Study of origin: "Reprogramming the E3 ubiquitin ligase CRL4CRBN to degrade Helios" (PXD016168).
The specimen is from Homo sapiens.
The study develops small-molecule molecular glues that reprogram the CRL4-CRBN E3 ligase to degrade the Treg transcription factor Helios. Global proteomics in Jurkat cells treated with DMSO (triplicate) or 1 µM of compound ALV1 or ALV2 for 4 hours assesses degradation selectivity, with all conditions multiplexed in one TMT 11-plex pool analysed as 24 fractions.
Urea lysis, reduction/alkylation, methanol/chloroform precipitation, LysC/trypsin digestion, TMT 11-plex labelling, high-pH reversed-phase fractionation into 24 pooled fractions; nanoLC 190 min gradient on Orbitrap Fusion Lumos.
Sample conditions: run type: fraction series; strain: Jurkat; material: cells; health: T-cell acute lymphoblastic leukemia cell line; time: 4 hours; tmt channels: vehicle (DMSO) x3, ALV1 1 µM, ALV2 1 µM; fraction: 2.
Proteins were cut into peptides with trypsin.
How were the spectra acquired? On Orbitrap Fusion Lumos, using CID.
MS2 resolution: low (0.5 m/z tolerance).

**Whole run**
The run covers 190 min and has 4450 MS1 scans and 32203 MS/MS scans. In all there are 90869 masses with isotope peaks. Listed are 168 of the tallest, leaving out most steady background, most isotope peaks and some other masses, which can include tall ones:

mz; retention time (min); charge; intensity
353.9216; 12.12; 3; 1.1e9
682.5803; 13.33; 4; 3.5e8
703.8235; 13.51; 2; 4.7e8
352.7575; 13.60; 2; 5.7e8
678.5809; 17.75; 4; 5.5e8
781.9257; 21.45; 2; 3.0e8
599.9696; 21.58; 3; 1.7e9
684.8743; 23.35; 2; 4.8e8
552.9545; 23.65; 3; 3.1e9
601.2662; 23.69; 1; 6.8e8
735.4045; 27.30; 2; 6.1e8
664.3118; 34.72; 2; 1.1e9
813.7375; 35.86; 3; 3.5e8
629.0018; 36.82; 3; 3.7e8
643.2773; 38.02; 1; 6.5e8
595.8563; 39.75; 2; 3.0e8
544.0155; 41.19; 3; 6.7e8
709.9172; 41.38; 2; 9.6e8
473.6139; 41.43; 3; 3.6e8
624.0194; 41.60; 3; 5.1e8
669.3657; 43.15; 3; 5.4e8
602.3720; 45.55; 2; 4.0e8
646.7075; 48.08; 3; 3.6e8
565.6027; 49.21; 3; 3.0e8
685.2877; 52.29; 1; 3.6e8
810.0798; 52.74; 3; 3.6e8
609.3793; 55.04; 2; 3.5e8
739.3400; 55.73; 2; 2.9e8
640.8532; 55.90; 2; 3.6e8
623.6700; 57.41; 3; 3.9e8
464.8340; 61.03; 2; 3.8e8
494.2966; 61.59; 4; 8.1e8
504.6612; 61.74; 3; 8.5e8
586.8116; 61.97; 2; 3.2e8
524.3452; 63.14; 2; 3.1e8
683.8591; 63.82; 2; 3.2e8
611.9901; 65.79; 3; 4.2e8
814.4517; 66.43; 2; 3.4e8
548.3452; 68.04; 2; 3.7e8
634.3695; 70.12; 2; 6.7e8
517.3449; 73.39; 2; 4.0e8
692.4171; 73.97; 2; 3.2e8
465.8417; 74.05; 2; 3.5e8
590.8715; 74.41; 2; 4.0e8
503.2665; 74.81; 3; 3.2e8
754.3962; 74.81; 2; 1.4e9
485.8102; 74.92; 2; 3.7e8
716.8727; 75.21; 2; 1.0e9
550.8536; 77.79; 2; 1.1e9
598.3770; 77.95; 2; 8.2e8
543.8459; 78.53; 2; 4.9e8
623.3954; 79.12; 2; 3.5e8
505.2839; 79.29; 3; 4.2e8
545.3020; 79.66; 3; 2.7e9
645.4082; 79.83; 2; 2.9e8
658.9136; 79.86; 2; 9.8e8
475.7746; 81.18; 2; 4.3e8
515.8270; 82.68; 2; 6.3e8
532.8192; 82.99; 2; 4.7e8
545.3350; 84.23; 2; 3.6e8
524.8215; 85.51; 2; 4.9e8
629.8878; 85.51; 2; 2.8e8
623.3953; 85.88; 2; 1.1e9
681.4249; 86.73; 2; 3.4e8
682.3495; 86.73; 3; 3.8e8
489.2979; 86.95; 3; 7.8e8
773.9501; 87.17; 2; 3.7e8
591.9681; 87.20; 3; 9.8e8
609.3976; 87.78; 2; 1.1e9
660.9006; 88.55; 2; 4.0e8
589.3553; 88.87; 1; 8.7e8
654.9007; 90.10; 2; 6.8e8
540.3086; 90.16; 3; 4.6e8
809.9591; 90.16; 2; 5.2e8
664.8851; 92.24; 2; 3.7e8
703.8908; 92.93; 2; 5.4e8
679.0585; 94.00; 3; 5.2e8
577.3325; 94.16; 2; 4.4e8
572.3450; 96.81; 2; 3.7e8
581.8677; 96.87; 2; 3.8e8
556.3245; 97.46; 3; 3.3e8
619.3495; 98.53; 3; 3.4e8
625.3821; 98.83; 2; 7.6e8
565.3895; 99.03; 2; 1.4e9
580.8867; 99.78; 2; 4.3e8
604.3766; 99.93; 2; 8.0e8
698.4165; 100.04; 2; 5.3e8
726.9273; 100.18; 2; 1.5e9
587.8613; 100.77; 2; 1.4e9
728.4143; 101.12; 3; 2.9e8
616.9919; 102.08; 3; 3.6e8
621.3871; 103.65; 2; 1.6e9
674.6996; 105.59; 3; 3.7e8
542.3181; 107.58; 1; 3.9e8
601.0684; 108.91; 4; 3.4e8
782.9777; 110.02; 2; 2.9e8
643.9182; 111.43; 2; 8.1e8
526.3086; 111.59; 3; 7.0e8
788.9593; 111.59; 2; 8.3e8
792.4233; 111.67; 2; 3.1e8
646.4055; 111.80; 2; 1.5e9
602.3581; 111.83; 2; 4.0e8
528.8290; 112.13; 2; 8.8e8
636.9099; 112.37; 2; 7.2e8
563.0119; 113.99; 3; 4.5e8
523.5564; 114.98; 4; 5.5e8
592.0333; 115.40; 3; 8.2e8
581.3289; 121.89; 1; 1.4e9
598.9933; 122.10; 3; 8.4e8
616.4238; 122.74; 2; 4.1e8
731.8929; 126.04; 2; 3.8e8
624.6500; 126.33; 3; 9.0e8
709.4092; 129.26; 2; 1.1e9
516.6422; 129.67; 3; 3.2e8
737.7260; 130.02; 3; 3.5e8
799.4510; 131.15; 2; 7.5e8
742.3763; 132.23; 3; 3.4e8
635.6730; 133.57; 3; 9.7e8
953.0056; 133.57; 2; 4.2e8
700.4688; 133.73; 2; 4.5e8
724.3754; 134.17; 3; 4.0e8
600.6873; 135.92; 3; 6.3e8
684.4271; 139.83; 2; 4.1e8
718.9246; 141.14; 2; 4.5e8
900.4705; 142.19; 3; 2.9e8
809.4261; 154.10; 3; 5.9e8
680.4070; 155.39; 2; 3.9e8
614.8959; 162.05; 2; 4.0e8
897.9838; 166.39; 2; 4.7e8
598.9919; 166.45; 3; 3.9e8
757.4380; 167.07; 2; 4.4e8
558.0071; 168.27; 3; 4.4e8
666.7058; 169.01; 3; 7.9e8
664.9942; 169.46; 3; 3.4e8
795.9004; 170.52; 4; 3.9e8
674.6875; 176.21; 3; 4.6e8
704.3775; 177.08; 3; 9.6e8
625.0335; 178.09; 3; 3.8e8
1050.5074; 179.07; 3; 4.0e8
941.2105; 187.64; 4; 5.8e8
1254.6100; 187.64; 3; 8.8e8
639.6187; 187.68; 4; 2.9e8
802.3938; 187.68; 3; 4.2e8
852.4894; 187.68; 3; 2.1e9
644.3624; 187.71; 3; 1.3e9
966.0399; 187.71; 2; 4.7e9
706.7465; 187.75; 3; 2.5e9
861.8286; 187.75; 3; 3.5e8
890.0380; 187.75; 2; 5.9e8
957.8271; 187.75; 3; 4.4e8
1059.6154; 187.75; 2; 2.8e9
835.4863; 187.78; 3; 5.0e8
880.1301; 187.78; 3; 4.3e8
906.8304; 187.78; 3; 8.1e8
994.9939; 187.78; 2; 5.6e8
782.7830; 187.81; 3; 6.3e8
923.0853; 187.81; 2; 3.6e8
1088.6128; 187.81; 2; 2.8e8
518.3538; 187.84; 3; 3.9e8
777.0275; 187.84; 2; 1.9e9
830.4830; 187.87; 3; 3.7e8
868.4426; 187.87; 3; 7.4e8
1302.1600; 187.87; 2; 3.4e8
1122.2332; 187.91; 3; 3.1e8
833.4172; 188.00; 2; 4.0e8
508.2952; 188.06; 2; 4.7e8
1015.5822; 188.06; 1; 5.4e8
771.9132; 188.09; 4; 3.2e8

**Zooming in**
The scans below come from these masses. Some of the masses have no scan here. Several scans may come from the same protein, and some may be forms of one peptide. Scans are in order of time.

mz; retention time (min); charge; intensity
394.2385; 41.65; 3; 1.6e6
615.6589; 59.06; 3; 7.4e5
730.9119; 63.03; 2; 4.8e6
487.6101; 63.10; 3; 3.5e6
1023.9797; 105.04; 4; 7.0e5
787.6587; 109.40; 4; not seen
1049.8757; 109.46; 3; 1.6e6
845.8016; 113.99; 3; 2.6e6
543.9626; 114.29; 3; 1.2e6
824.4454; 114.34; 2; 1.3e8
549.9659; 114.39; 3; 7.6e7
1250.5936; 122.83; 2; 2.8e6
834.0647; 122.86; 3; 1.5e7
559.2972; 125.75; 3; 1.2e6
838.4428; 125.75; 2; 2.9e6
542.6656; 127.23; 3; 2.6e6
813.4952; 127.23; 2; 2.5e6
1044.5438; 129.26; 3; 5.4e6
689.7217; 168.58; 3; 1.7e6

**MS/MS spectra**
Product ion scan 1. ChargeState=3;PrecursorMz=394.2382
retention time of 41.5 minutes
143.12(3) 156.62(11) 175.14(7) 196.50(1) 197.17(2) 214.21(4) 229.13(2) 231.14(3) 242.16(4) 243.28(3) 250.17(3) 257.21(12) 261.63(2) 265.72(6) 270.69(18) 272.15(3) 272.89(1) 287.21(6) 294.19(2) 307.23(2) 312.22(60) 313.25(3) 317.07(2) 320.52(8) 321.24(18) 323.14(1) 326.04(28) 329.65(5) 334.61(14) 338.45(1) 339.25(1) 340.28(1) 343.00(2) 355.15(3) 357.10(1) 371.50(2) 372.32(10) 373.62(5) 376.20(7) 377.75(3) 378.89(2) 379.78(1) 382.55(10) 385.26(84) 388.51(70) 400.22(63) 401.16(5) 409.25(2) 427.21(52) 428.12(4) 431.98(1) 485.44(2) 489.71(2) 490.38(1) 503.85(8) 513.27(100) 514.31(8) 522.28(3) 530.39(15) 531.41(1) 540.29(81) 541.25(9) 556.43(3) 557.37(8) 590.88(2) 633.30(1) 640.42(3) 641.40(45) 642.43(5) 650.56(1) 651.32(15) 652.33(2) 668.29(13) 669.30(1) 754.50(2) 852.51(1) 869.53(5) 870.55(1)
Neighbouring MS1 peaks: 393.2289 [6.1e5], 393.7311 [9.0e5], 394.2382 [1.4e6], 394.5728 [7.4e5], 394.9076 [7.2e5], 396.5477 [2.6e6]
Assignments: y(2)++ = 156.62 | y(1) = 175.14 | y(3)++ = 214.21 | b(3)++ = 257.21 | y(4)++ = 270.69 | b(1) = 287.21 | y(2)-H2O = 294.19 | y(2) = 312.22 | b(4)++ = 321.24 | y(5)++ = 334.61 | a(2) = 372.32 | b(5)++ = 377.75 | precursor-H2O+++ = 388.51 | b(2) = 400.22 | b(2) isotope = 401.16 | y(3) = 427.21 | y(3) isotope = 428.12 | b(7)++ = 503.85 | b(3) = 513.27 | b(3) isotope = 514.31 | y(4)-H2O = 522.28 | y(4) = 540.29 | y(4) isotope = 541.25 | b(4) = 641.40 | b(4) isotope = 642.43 | y(5)-NH3 = 651.32 | y(5)-NH3 isotope = 652.33 | y(5) = 668.29 | y(5) isotope = 669.30 | b(5) = 754.50 | b(6) = 869.53 | b(6) isotope = 870.55
Best candidate: (tmt)-GLLQLDHR 0.99
Protein: Radical S-adenosyl methionine domain-containing protein 1, mitochondrial (RSAD1, Q9HA92)

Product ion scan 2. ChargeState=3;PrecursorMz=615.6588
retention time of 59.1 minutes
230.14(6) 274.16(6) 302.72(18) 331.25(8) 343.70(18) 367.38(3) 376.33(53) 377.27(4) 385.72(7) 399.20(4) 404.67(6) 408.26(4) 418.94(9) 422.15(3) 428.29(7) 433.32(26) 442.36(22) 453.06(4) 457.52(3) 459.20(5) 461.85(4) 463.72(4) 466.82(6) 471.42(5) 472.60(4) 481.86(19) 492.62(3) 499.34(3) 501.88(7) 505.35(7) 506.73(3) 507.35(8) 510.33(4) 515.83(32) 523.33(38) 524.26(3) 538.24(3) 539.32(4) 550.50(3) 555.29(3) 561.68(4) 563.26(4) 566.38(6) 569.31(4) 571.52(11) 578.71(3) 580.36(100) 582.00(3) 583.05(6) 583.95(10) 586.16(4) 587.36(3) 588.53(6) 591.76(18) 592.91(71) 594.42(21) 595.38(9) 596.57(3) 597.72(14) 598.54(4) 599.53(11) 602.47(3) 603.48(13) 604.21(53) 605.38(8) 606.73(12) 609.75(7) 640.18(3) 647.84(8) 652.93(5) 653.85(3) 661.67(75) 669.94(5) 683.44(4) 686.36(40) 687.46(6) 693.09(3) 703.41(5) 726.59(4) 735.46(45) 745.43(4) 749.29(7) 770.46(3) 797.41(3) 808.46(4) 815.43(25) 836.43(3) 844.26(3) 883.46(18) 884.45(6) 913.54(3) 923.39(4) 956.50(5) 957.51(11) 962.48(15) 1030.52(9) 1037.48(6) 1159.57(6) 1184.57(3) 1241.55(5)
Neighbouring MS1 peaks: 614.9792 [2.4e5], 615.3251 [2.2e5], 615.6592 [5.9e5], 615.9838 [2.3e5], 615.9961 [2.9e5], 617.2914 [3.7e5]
Assignments: y(3)++ = 343.70 | b(1) = 367.38 | y(1) = 376.33 | y(1) isotope = 377.27 | b(5)++ = 385.72 | b(6)-H2O++ = 433.32 | b(6)++ = 442.36 | y(5)++ = 481.86 | y(2)-H2O = 505.35 | b(7)++ = 515.83 | y(2) = 523.33 | y(2) isotope = 524.26 | b(3) = 555.29 | b(8)-H2O++ = 571.52 | b(8)++ = 580.36 | y(7)++ = 582.00 | b(9)++ = 661.67 | b(4) = 683.44 | y(3) = 686.36 | y(3) isotope = 687.46 | b(10)++ = 735.46 | b(5) = 770.46 | y(4)-H2O = 797.41 | y(4) = 815.43 | b(6) = 883.46 | b(6) isotope = 884.45 | y(5) = 962.48 | b(7) = 1030.52 | b(8) = 1159.57
Best candidate: (tmt)-HSTQSLFEYM(ox)K(tmt) 0.99
Protein: Tubulin-specific chaperone D (TBCD, Q9BTW9)

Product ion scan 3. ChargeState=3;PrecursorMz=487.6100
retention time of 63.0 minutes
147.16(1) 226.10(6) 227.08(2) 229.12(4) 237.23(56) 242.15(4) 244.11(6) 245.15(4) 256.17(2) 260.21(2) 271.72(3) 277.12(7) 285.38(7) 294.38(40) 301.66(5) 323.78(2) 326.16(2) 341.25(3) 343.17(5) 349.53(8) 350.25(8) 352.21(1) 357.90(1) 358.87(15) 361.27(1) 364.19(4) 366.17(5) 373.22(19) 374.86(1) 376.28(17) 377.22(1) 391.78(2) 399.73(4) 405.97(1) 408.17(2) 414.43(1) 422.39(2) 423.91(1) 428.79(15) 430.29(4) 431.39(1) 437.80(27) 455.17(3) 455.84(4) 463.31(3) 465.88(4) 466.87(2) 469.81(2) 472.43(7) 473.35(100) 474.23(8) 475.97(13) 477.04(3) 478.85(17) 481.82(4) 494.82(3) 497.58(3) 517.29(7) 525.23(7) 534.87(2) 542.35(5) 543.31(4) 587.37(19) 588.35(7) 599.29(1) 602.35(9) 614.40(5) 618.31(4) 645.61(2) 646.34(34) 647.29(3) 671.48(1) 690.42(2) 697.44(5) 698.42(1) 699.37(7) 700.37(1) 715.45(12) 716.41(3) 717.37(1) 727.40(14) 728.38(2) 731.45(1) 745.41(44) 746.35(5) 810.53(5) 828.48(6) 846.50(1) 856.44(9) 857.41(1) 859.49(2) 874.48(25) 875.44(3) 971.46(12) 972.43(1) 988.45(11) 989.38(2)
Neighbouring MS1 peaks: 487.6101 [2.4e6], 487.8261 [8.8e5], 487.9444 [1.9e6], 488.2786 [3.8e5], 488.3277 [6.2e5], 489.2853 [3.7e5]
Assignments: y(2)++ = 237.23 | y(3)++ = 294.38 | y(4)++ = 358.87 | b(4)++ = 373.22 | y(1) = 376.28 | y(1) isotope = 377.22 | b(5)-H2O++ = 428.79 | b(5)++ = 437.80 | y(2) = 473.35 | y(2) isotope = 474.23 | b(6)++ = 494.82 | b(2) = 517.29 | y(3) = 587.37 | y(3) isotope = 588.35 | a(3) = 618.31 | b(3) = 646.34 | b(3) isotope = 647.29 | b(4)-H2O = 727.40 | b(4)-H2O isotope = 728.38 | b(4) = 745.41 | b(4) isotope = 746.35 | b(5)-H2O = 856.44 | b(5)-H2O isotope = 857.41 | b(5) = 874.48 | b(5) isotope = 875.44 | b(6)-NH3 = 971.46 | b(6)-NH3 isotope = 972.43 | b(6) = 988.45 | b(6) isotope = 989.38
Best candidate: (tmt)-TWEVENPK(tmt) 0.99
Protein: WD repeat-containing protein 70 (WDR70, Q9NW82)

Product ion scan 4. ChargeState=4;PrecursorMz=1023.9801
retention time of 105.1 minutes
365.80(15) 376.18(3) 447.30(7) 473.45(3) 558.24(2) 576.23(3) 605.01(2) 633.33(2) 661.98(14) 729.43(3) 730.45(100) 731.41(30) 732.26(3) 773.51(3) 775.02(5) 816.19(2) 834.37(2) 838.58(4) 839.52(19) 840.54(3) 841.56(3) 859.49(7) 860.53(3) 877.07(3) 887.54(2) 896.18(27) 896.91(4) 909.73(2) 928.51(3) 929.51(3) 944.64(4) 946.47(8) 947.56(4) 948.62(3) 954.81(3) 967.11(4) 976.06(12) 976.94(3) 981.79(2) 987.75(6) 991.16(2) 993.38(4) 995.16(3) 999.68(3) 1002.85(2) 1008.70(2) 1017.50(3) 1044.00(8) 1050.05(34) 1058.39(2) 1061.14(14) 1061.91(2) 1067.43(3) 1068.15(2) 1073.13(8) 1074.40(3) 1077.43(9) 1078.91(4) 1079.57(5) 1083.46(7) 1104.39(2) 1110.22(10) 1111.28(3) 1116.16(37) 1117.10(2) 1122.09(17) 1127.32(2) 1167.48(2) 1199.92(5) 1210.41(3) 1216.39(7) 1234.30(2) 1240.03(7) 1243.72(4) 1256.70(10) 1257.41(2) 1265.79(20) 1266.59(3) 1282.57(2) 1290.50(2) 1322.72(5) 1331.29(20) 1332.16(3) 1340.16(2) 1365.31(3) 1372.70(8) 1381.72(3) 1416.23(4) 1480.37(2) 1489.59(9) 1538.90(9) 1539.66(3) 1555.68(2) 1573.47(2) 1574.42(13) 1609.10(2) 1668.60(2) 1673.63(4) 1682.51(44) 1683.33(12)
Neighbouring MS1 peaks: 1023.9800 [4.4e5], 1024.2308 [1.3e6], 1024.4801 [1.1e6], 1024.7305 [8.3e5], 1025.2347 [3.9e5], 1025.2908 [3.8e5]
Assignments: y(5)++ = 365.80 | y(1) = 376.18 | y(2) = 447.30 | y(3) = 576.23 | b(9)++ = 661.98 | y(5) = 730.45 | y(5) isotope = 731.41 | b(12)++ = 839.52 | y(6) = 859.49 | y(6) isotope = 860.53 | b(13)++ = 896.18 | y(7) = 946.47 | y(7) isotope = 947.56 | b(14)++ = 976.06 | y(8) = 1017.50 | b(16)-H3PO4++ = 1061.14 | b(16)++ = 1110.22 | y(9) = 1116.16 | y(9) isotope = 1117.10 | b(19)-H3PO4++ = 1216.39 | b(19)++ = 1265.79 | b(20)++ or y(11) = 1331.29 | b(21)-H2O++ = 1372.70 | b(24)-H3PO4++ or b(23)++ = 1489.59 | b(24)++ = 1538.90 | b(25)++ = 1574.42 | b(27)++ = 1682.51
Best candidate: (tmt)-ENENIHNQNPEELC(cam)TS(ph)PTLMTSQVASEPGEAK(tmt) 0.85; (tmt)-ENENIHNQNPEELC(cam)T(ph)SPTLMTSQVASEPGEAK(tmt) 0.10
The doubt is over which residue is modified.
Protein: Bridging integrator 2 (BIN2, Q9UBW5)

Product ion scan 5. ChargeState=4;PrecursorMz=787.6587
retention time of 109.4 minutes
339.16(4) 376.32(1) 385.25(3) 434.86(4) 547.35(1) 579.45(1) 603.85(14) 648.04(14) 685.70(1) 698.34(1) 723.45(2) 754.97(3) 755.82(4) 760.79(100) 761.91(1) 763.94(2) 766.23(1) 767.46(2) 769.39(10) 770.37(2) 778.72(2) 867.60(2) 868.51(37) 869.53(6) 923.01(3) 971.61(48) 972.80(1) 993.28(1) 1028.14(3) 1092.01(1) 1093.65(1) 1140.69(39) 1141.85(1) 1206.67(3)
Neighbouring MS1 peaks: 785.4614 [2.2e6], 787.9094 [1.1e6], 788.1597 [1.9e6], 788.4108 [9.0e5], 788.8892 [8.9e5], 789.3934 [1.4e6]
Assignments: b(5)++ = 385.25 | b(6)++ = 434.86 | b(9)++ = 603.85 | y(18)+++ = 648.04 | b(4) = 698.34 | y(21)+++ = 760.79 | b(5) = 769.39 | b(5) isotope = 770.37 | b(6) = 868.51 | b(6) isotope = 869.53 | y(17)++ = 923.01 | y(18)++ = 971.61 | y(19)++ = 1028.14 | y(21)++ = 1140.69 | b(9) = 1206.67
Best candidate: (tmt)-WPQGAVPQLPPSAPATSEM(ox)TTTPERPR 0.90
Protein: Multifunctional protein CAD (CAD, P27708)

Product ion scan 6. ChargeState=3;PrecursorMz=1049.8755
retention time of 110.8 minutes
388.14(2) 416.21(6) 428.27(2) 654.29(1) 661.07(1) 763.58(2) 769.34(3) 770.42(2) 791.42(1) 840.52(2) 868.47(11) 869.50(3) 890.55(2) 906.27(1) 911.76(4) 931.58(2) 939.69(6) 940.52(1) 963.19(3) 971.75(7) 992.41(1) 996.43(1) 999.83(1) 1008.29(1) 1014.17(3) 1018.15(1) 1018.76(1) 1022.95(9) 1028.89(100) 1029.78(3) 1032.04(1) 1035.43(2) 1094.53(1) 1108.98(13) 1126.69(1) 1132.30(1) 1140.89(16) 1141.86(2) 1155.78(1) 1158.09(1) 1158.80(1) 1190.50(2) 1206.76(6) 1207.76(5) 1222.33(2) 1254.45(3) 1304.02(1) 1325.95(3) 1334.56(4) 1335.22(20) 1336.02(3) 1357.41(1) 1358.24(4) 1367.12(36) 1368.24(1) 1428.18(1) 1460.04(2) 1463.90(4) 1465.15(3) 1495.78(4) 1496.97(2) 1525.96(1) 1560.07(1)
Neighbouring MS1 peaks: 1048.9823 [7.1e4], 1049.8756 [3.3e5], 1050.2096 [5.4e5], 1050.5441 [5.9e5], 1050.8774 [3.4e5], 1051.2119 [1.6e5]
The same neutral mass as scan 5, at another charge. Recurring here: that scan's b(5), b(6), b(9), y(18)++ and y(21)++.
Assignments: b(1) = 416.21 | b(5) = 769.34 | b(6) = 868.47 | b(6) isotope = 869.50 | y(26)+++ = 911.76 | y(18)++ = 971.75 | b(18)++ = 1022.95 | y(21)++ = 1140.89 | b(9) = 1206.76 | b(9) isotope = 1207.76 | y(24)++ = 1254.45 | y(26)++ = 1367.12
Best candidate: (tmt)-WPQGAVPQLPPSAPATSEM(ox)TTTPERPR 0.90
Protein: Multifunctional protein CAD (CAD, P27708)

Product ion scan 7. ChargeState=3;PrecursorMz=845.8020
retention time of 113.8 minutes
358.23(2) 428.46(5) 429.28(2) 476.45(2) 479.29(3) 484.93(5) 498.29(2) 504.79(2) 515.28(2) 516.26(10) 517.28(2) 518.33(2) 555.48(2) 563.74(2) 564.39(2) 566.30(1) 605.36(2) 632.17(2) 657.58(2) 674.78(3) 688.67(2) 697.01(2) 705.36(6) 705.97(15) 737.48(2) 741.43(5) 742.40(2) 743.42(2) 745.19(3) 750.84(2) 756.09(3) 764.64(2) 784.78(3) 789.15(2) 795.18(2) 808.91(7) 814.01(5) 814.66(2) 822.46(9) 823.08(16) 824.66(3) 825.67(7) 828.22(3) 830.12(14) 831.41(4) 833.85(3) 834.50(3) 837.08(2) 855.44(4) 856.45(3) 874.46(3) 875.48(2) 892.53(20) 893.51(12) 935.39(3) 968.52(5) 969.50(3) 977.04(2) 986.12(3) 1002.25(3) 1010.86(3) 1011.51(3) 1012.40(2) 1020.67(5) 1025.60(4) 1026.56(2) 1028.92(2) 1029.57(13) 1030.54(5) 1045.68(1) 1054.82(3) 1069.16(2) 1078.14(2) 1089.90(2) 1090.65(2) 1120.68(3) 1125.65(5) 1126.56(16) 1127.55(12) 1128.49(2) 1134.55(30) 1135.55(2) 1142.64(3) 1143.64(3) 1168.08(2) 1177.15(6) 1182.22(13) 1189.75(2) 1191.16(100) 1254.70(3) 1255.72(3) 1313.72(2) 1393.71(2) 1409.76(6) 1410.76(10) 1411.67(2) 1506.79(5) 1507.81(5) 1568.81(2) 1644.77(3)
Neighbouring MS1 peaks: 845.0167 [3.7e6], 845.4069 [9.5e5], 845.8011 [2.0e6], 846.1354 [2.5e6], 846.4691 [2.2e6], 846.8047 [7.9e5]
Assignments: b(1) = 358.23 | y(4) = 479.29 | b(3) = 516.26 | b(3) isotope = 517.28 | y(13)++ = 705.36 | b(5) = 741.43 | b(5) isotope = 742.40 | y(14)++ = 756.09 | b(14)++ = 822.46 | b(6) = 855.44 | y(8)-H2O = 874.46 | y(8)-H2O isotope = 875.48 | y(8) = 892.53 | y(8) isotope = 893.51 | b(7) = 968.52 | b(7) isotope = 969.50 | y(9)-H2O = 1011.51 | y(9)-H2O isotope = 1012.40 | b(8) = 1025.60 | b(8) isotope = 1026.56 | y(9) = 1029.57 | y(9) isotope = 1030.54 | b(9) = 1126.56 | b(9) isotope = 1127.55 | b(20)++ = 1134.55 | y(10) = 1142.64 | b(21)++ = 1191.16 | y(11) = 1255.72 | b(12) = 1393.71 | y(13) = 1409.76 | b(13) = 1506.79 | b(13) isotope = 1507.81
Best candidate: (tmt)-QASPQNLGTPGLLHPQTSPLLH 0.99
Protein: Multifunctional protein CAD (CAD, P27708)

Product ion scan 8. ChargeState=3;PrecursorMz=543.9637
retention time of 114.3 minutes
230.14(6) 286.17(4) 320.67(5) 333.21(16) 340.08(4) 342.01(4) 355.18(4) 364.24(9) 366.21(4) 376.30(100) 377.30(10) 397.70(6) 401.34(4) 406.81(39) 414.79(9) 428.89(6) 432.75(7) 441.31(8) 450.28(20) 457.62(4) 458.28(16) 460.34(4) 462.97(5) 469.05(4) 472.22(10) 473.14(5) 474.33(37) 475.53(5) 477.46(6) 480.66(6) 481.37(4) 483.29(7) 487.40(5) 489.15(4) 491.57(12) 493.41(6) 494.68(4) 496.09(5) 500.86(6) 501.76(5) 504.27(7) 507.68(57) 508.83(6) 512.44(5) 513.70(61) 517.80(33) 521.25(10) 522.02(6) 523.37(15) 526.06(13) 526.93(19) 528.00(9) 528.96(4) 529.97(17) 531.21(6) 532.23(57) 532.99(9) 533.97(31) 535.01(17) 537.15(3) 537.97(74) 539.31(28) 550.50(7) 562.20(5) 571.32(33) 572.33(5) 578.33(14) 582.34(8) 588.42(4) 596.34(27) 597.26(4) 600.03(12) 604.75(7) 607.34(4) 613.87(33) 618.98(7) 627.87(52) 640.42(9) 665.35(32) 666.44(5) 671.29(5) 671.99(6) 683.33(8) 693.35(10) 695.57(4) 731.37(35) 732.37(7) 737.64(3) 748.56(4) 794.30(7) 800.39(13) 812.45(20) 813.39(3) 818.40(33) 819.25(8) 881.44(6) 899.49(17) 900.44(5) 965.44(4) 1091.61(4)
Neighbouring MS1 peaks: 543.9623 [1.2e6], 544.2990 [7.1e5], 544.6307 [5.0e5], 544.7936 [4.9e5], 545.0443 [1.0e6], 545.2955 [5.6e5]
Assignments: y(4)++ = 333.21 | y(1) = 376.30 | y(1) isotope = 377.30 | y(5)++ = 406.81 | y(6)++ = 450.28 | b(2) = 458.28 | b(6)-H2O++ = 474.33 | b(7)++ = 517.80 | y(7)-H2O++ or y(2)-H2O = 521.25 | precursor-H2O+++ = 537.97 | y(2) = 539.31 | b(3) = 571.32 | b(3) isotope = 572.33 | y(3) = 596.34 | y(3) isotope = 597.26 | b(9)++ = 627.87 | y(4) = 665.35 | y(4) isotope = 666.44 | b(4) = 731.37 | b(4) isotope = 732.37 | b(5)-H2O = 800.39 | y(5) = 812.45 | y(5) isotope = 813.39 | b(5) = 818.40 | b(5) isotope = 819.25 | y(6) = 899.49 | y(6) isotope = 900.44 | b(6) = 965.44 | b(8) = 1091.61
Best candidate: (tmt)-VELC(cam)SFS(-h2o)GYK(tmt) 0.85
Protein: Large ribosomal subunit protein eL24 (RPL24, P83731)

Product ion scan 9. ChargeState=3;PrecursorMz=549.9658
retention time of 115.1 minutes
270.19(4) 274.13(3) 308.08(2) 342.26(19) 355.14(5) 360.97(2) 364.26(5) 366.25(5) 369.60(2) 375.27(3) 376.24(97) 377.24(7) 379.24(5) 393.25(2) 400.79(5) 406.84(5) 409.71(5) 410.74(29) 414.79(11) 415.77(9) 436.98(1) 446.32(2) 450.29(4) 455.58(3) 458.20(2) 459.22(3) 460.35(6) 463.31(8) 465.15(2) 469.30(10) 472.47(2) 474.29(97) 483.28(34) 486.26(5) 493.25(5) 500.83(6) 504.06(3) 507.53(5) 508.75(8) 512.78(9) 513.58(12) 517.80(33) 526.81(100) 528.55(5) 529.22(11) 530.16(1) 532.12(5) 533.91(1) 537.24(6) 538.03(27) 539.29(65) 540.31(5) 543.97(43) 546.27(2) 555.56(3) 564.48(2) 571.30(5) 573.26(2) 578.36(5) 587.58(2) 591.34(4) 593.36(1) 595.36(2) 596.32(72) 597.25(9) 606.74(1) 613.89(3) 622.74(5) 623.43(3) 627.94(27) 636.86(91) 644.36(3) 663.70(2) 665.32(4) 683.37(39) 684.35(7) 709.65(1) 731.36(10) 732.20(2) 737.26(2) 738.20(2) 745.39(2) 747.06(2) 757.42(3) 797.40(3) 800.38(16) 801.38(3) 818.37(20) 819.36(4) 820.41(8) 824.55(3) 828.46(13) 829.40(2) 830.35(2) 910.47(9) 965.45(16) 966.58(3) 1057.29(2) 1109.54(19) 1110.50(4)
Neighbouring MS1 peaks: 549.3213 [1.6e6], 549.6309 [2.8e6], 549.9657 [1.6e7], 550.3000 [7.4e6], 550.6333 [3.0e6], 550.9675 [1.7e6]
Compared with scan 8, this peptide measures about 18.01 Da heavier. Shared peaks include that scan's b(3), b(4), b(5), b(6), y(1), y(2) and y(3). Shifted by that mass, divided by the ion's charge: that scan's b(7)++ to 526.81, b(8) to 1109.54, b(9)++ to 636.86, y(4) to 683.37, y(4)++ to 342.26.
Assignments: y(4)++ = 342.26 | y(1) = 376.24 | y(1) isotope = 377.24 | b(5)++ = 409.71 | y(6)++ = 459.22 | b(6)-H2O++ = 474.29 | b(6)++ = 483.28 | b(7)-H2O++ = 517.80 | b(7)++ = 526.81 | y(2) = 539.29 | y(2) isotope = 540.31 | precursor-H2O+++ = 543.97 | b(3) = 571.30 | y(3)-H2O = 578.36 | y(3) = 596.32 | y(3) isotope = 597.25 | b(9)-H2O++ = 627.94 | b(9)++ = 636.86 | y(4)-H2O = 665.32 | y(4) = 683.37 | y(4) isotope = 684.35 | b(4) = 731.36 | b(4) isotope = 732.20 | b(5)-H2O = 800.38 | b(5)-H2O isotope = 801.38 | b(5) = 818.37 | b(5) isotope = 819.36 | b(6) = 965.45 | b(6) isotope = 966.58 | b(8) = 1109.54 | b(8) isotope = 1110.50
Best candidate: (tmt)-VELC(cam)SFSGYK(tmt) 0.99
Protein: Large ribosomal subunit protein eL24 (RPL24, P83731)

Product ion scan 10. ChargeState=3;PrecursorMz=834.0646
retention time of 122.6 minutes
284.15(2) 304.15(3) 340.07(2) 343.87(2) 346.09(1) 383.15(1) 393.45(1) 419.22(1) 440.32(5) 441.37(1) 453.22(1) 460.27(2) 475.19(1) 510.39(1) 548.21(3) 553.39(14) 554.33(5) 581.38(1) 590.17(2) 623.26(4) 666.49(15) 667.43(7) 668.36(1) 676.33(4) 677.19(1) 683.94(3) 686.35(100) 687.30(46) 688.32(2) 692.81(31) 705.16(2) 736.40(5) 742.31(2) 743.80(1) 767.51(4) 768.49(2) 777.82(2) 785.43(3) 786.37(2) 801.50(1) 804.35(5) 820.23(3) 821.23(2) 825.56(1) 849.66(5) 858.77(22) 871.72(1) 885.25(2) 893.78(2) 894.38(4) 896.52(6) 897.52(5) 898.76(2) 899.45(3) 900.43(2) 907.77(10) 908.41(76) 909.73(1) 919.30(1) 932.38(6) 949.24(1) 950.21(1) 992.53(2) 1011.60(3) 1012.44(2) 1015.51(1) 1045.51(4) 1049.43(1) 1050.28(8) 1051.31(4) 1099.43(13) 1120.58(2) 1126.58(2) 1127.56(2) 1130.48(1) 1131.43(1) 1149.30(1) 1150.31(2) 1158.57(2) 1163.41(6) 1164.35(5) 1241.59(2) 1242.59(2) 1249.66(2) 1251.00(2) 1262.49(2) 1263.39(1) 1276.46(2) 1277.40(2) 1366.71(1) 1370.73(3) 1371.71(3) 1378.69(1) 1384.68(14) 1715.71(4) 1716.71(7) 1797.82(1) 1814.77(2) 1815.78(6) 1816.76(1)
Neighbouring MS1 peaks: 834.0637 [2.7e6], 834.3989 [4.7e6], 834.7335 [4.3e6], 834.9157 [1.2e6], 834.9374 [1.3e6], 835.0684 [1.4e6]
Assignments: y(2) = 304.15 | y(6)++ = 343.87 | b(2) = 440.32 | b(2) isotope = 441.37 | b(3) = 553.39 | b(3) isotope = 554.33 | b(4) = 666.49 | b(4) isotope = 667.43 | y(6) = 686.35 | y(6) isotope = 687.30 | y(13)-H2O++ = 736.40 | b(5) = 767.51 | b(5) isotope = 768.49 | y(7) = 785.43 | b(6) = 896.52 | b(14)++ = 908.41 | b(7) = 1011.60 | b(7) isotope = 1012.44 | b(18)++ = 1099.43 | b(8) = 1126.58 | b(8) isotope = 1127.56 | y(10) = 1130.48 | b(10) = 1370.73 | b(10) isotope = 1371.71 | y(15)-NH3 = 1716.71
Best candidate: (tmt)-PLILTEDDDEDDDVPEGVER 0.99
Protein: Tubulin-specific chaperone D (TBCD, Q9BTW9)

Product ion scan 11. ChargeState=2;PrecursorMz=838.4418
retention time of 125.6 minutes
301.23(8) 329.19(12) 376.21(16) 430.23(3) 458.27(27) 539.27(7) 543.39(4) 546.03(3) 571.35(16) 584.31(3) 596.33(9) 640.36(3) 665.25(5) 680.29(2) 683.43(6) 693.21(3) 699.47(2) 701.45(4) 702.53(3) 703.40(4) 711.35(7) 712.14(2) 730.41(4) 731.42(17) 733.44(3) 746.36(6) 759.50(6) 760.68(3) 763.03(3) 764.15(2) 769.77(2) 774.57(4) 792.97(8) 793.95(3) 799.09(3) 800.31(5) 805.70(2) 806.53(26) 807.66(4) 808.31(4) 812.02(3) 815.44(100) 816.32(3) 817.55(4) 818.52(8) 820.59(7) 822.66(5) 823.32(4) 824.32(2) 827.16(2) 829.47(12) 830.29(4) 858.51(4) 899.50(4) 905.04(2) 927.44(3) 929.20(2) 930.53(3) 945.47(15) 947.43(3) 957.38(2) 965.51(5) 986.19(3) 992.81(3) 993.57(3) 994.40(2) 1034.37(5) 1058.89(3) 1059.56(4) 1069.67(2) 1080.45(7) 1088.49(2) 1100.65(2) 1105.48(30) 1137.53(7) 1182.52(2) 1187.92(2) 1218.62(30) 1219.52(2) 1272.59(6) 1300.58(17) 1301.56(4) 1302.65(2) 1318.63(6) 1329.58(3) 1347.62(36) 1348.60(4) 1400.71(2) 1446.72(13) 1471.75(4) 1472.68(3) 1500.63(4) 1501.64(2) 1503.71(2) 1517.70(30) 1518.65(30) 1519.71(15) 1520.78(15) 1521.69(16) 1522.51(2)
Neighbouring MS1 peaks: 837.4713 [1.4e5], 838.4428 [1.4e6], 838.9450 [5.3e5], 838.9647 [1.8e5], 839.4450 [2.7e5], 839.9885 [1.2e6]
Against scan 9, the neutral mass is about 27.99 Da heavier. Recurring here: that scan's b(3), b(4), b(5), b(6), y(1), y(2) and y(3). Shifted by that mass: that scan's b(8) to 1137.53, y(4) to 711.35.
Assignments: a(1) = 301.23 | b(1) = 329.19 | y(1) = 376.21 | a(2) = 430.23 | b(2) = 458.27 | y(2) = 539.27 | a(3) = 543.39 | b(3) = 571.35 | y(3) = 596.33 | a(4) = 703.40 | y(4) = 711.35 | b(4) = 731.42 | b(5)-H2O = 800.31 | b(5) = 818.52 | precursor-H2O++ = 829.47 | y(5) = 858.51 | y(6)-H2O = 927.44 | y(6) = 945.47 | b(6)-H2O = 947.43 | b(6) = 965.51 | b(7) = 1080.45 | y(7)-NH3 = 1088.49 | y(7) = 1105.48 | b(8) = 1137.53 | y(8) = 1218.62 | y(8) isotope = 1219.52 | a(9) = 1272.59 | b(9) = 1300.58 | b(9) isotope = 1301.56 | y(9)-H2O = 1329.58 | y(9) = 1347.62 | y(9) isotope = 1348.60
Best candidate: (tmt)-VELC(cam)SFS(fo)GYK(tmt) 0.90
Protein: Large ribosomal subunit protein eL24 (RPL24, P83731)

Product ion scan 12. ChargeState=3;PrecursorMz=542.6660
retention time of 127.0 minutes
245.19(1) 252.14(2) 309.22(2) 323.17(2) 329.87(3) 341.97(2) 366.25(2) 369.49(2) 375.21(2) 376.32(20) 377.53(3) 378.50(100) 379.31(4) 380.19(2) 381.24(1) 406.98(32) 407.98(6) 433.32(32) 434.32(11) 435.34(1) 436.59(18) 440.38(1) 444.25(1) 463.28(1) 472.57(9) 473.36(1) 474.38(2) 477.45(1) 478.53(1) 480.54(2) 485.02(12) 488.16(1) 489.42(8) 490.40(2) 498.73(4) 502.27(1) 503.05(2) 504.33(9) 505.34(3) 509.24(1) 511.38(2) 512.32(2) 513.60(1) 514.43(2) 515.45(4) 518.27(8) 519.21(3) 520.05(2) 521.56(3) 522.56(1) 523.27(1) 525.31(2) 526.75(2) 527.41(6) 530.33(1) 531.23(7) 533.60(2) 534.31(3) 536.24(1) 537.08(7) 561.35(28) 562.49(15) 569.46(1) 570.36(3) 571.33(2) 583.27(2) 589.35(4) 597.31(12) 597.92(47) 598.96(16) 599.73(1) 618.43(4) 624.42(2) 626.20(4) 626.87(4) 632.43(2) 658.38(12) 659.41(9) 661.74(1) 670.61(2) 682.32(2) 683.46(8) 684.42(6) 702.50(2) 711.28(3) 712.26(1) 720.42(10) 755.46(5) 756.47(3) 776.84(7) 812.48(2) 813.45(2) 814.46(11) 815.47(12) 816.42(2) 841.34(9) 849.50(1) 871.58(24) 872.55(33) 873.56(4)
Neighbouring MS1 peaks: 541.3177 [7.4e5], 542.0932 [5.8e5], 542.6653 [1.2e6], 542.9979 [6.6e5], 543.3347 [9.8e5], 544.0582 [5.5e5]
Assignments: y(1) = 376.32 | y(6)++ = 378.50 | y(7)++ = 406.98 | y(2) = 433.32 | y(2) isotope = 434.32 | b(6)++ = 436.59 | y(8)++ = 472.57 | b(7)++ = 485.02 | y(3) = 504.33 | y(3) isotope = 505.34 | y(4) = 561.35 | b(3) = 570.36 | b(10)++ = 597.31 | y(5) = 658.38 | b(4) = 683.46 | y(6) = 755.46 | b(5) = 814.46 | b(6) = 871.58
Best candidate: (tmt)-NIILMGPPGAGK(tmt) 0.99
Protein: Threonine synthase-like 1 (THNSL1, Q8IYQ7)

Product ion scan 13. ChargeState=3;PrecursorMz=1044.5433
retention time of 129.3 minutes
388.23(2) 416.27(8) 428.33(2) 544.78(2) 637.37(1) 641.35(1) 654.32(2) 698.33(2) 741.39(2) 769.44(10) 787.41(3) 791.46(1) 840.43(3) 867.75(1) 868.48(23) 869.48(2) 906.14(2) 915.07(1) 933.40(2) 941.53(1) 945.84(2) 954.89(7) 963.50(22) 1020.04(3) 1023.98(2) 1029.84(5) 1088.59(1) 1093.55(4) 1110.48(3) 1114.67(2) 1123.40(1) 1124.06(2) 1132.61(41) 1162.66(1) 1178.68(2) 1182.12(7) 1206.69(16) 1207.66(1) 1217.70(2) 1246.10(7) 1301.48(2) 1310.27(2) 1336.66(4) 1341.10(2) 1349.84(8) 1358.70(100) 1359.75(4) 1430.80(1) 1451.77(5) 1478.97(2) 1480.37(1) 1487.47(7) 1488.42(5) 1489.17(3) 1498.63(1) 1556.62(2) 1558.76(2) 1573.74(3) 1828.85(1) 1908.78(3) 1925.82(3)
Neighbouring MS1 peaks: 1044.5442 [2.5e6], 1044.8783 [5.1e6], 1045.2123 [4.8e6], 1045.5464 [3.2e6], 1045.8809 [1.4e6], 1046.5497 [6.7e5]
Against scan 6, the neutral mass is about 16.00 Da lighter. The peaks in common include scan 6's b(1), b(5), b(6) and b(9). Moved by the same mass, divided by the ion's charge: that scan's y(18)++ to 963.50, y(21)++ to 1132.61, y(24)++ to 1246.10, y(26)++ to 1358.70.
Assignments: a(1) = 388.23 | b(1) = 416.27 | y(3) = 428.33 | b(3) = 641.35 | y(5) = 654.32 | b(4) = 698.33 | b(5) = 769.44 | y(14)++ = 787.41 | a(6) = 840.43 | b(6) = 868.48 | b(6) isotope = 869.48 | y(18)++ = 963.50 | y(19)++ = 1020.04 | b(8) = 1093.55 | y(21)++ = 1132.61 | y(22)++ = 1182.12 | b(9) = 1206.69 | b(9) isotope = 1207.66 | y(24)++ = 1246.10 | y(26)-H2O++ = 1349.84 | y(26)++ = 1358.70 | b(13) = 1558.76 | y(14) = 1573.74 | y(17) = 1828.85 | y(18) = 1925.82
Best candidate: (tmt)-WPQGAVPQLPPSAPATSEMTTTPERPR 0.99
Protein: Multifunctional protein CAD (CAD, P27708)

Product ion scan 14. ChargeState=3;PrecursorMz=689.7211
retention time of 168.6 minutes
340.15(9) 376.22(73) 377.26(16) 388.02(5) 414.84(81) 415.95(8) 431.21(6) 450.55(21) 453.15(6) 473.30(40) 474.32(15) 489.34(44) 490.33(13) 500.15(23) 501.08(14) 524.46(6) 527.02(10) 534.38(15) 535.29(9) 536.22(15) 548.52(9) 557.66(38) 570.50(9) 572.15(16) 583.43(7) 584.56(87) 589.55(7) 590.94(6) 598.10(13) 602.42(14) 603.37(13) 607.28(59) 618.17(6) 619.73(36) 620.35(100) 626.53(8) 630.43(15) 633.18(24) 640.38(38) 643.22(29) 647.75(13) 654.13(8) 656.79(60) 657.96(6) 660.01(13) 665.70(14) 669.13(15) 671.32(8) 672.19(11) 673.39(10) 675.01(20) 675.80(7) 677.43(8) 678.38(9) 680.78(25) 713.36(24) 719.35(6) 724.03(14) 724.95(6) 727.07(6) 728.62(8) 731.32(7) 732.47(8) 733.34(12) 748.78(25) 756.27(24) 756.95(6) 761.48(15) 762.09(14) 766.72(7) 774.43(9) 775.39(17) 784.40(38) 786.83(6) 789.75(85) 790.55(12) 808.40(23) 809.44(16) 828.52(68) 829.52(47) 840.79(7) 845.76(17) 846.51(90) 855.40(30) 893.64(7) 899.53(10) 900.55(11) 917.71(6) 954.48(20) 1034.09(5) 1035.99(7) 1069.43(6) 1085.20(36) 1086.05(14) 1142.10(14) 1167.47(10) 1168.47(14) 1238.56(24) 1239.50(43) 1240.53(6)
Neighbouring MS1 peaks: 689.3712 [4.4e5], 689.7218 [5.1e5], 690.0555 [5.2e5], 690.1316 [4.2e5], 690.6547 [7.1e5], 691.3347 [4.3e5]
Assignments: y(1) = 376.22 | y(5)++ = 414.84 | y(2) = 489.34 | y(2) isotope = 490.33 | y(7)++ = 500.15 | b(8)++ = 584.56 | y(3) = 602.42 | b(9)++ = 619.73 | b(11)-H2O++ = 724.03 | y(4) = 731.32 | b(12)++ = 789.75 | b(5) = 808.40 | b(5) isotope = 809.44 | y(5) = 828.52 | y(5) isotope = 829.52 | y(13)++ or b(13)++ = 845.76 | y(6) = 899.53 | b(8) = 1167.47 | b(9) = 1238.56
Best candidate: (tmt)-M(ox)C(cam)GTLPYVAPELLK(tmt) at M+1 0.99
Protein: Serine/threonine-protein kinase Chk1 (CHEK1, O14757)

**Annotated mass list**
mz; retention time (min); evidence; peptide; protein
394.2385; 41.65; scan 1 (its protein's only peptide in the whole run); (tmt)-GLLQLDHR; RSAD1 (rests on one peptide)
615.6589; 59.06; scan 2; (tmt)-HSTQSLFEYM(ox)K(tmt); TBCD
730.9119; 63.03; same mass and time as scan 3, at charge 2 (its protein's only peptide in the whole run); (tmt)-TWEVENPK(tmt); WDR70 (rests on one peptide)
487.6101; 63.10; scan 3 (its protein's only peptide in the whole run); (tmt)-TWEVENPK(tmt); WDR70 (rests on one peptide)
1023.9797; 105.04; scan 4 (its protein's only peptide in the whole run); (tmt)-ENENIHNQNPEELC(cam)TS(ph)PTLMTSQVASEPGEAK(tmt) (site uncertain); BIN2 (rests on one peptide)
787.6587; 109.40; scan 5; (tmt)-WPQGAVPQLPPSAPATSEM(ox)TTTPERPR; CAD
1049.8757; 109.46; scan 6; (tmt)-WPQGAVPQLPPSAPATSEM(ox)TTTPERPR; CAD
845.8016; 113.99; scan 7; (tmt)-QASPQNLGTPGLLHPQTSPLLH; CAD
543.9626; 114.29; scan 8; (tmt)-VELC(cam)SFS(-h2o)GYK(tmt); RPL24
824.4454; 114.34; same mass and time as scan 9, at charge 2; (tmt)-VELC(cam)SFSGYK(tmt); RPL24
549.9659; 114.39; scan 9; (tmt)-VELC(cam)SFSGYK(tmt); RPL24
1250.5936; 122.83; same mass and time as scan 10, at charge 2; (tmt)-PLILTEDDDEDDDVPEGVER; TBCD
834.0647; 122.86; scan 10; (tmt)-PLILTEDDDEDDDVPEGVER; TBCD
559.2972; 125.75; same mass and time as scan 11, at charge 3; (tmt)-VELC(cam)SFS(fo)GYK(tmt); RPL24
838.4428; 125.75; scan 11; (tmt)-VELC(cam)SFS(fo)GYK(tmt); RPL24
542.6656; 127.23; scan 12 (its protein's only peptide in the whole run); (tmt)-NIILMGPPGAGK(tmt); THNSL1 (rests on one peptide)
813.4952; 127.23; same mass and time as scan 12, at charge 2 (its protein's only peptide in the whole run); (tmt)-NIILMGPPGAGK(tmt); THNSL1 (rests on one peptide)
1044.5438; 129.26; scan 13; (tmt)-WPQGAVPQLPPSAPATSEMTTTPERPR; CAD
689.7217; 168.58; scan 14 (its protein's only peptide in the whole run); (tmt)-M(ox)C(cam)GTLPYVAPELLK(tmt) at M+1; CHEK1 (rests on one peptide)

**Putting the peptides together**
- Scans 2 and 10: 2 peptides of Tubulin-specific chaperone D (TBCD, Q9BTW9). These scans cover residues 341-360 and 1000-1010 of its 1192 residues.
- Scans 5, 6, 7 and 13: 2 peptides of Multifunctional protein CAD (CAD, P27708). These scans cover residues 1812-1838 and 1898-1919 of its 2225 residues.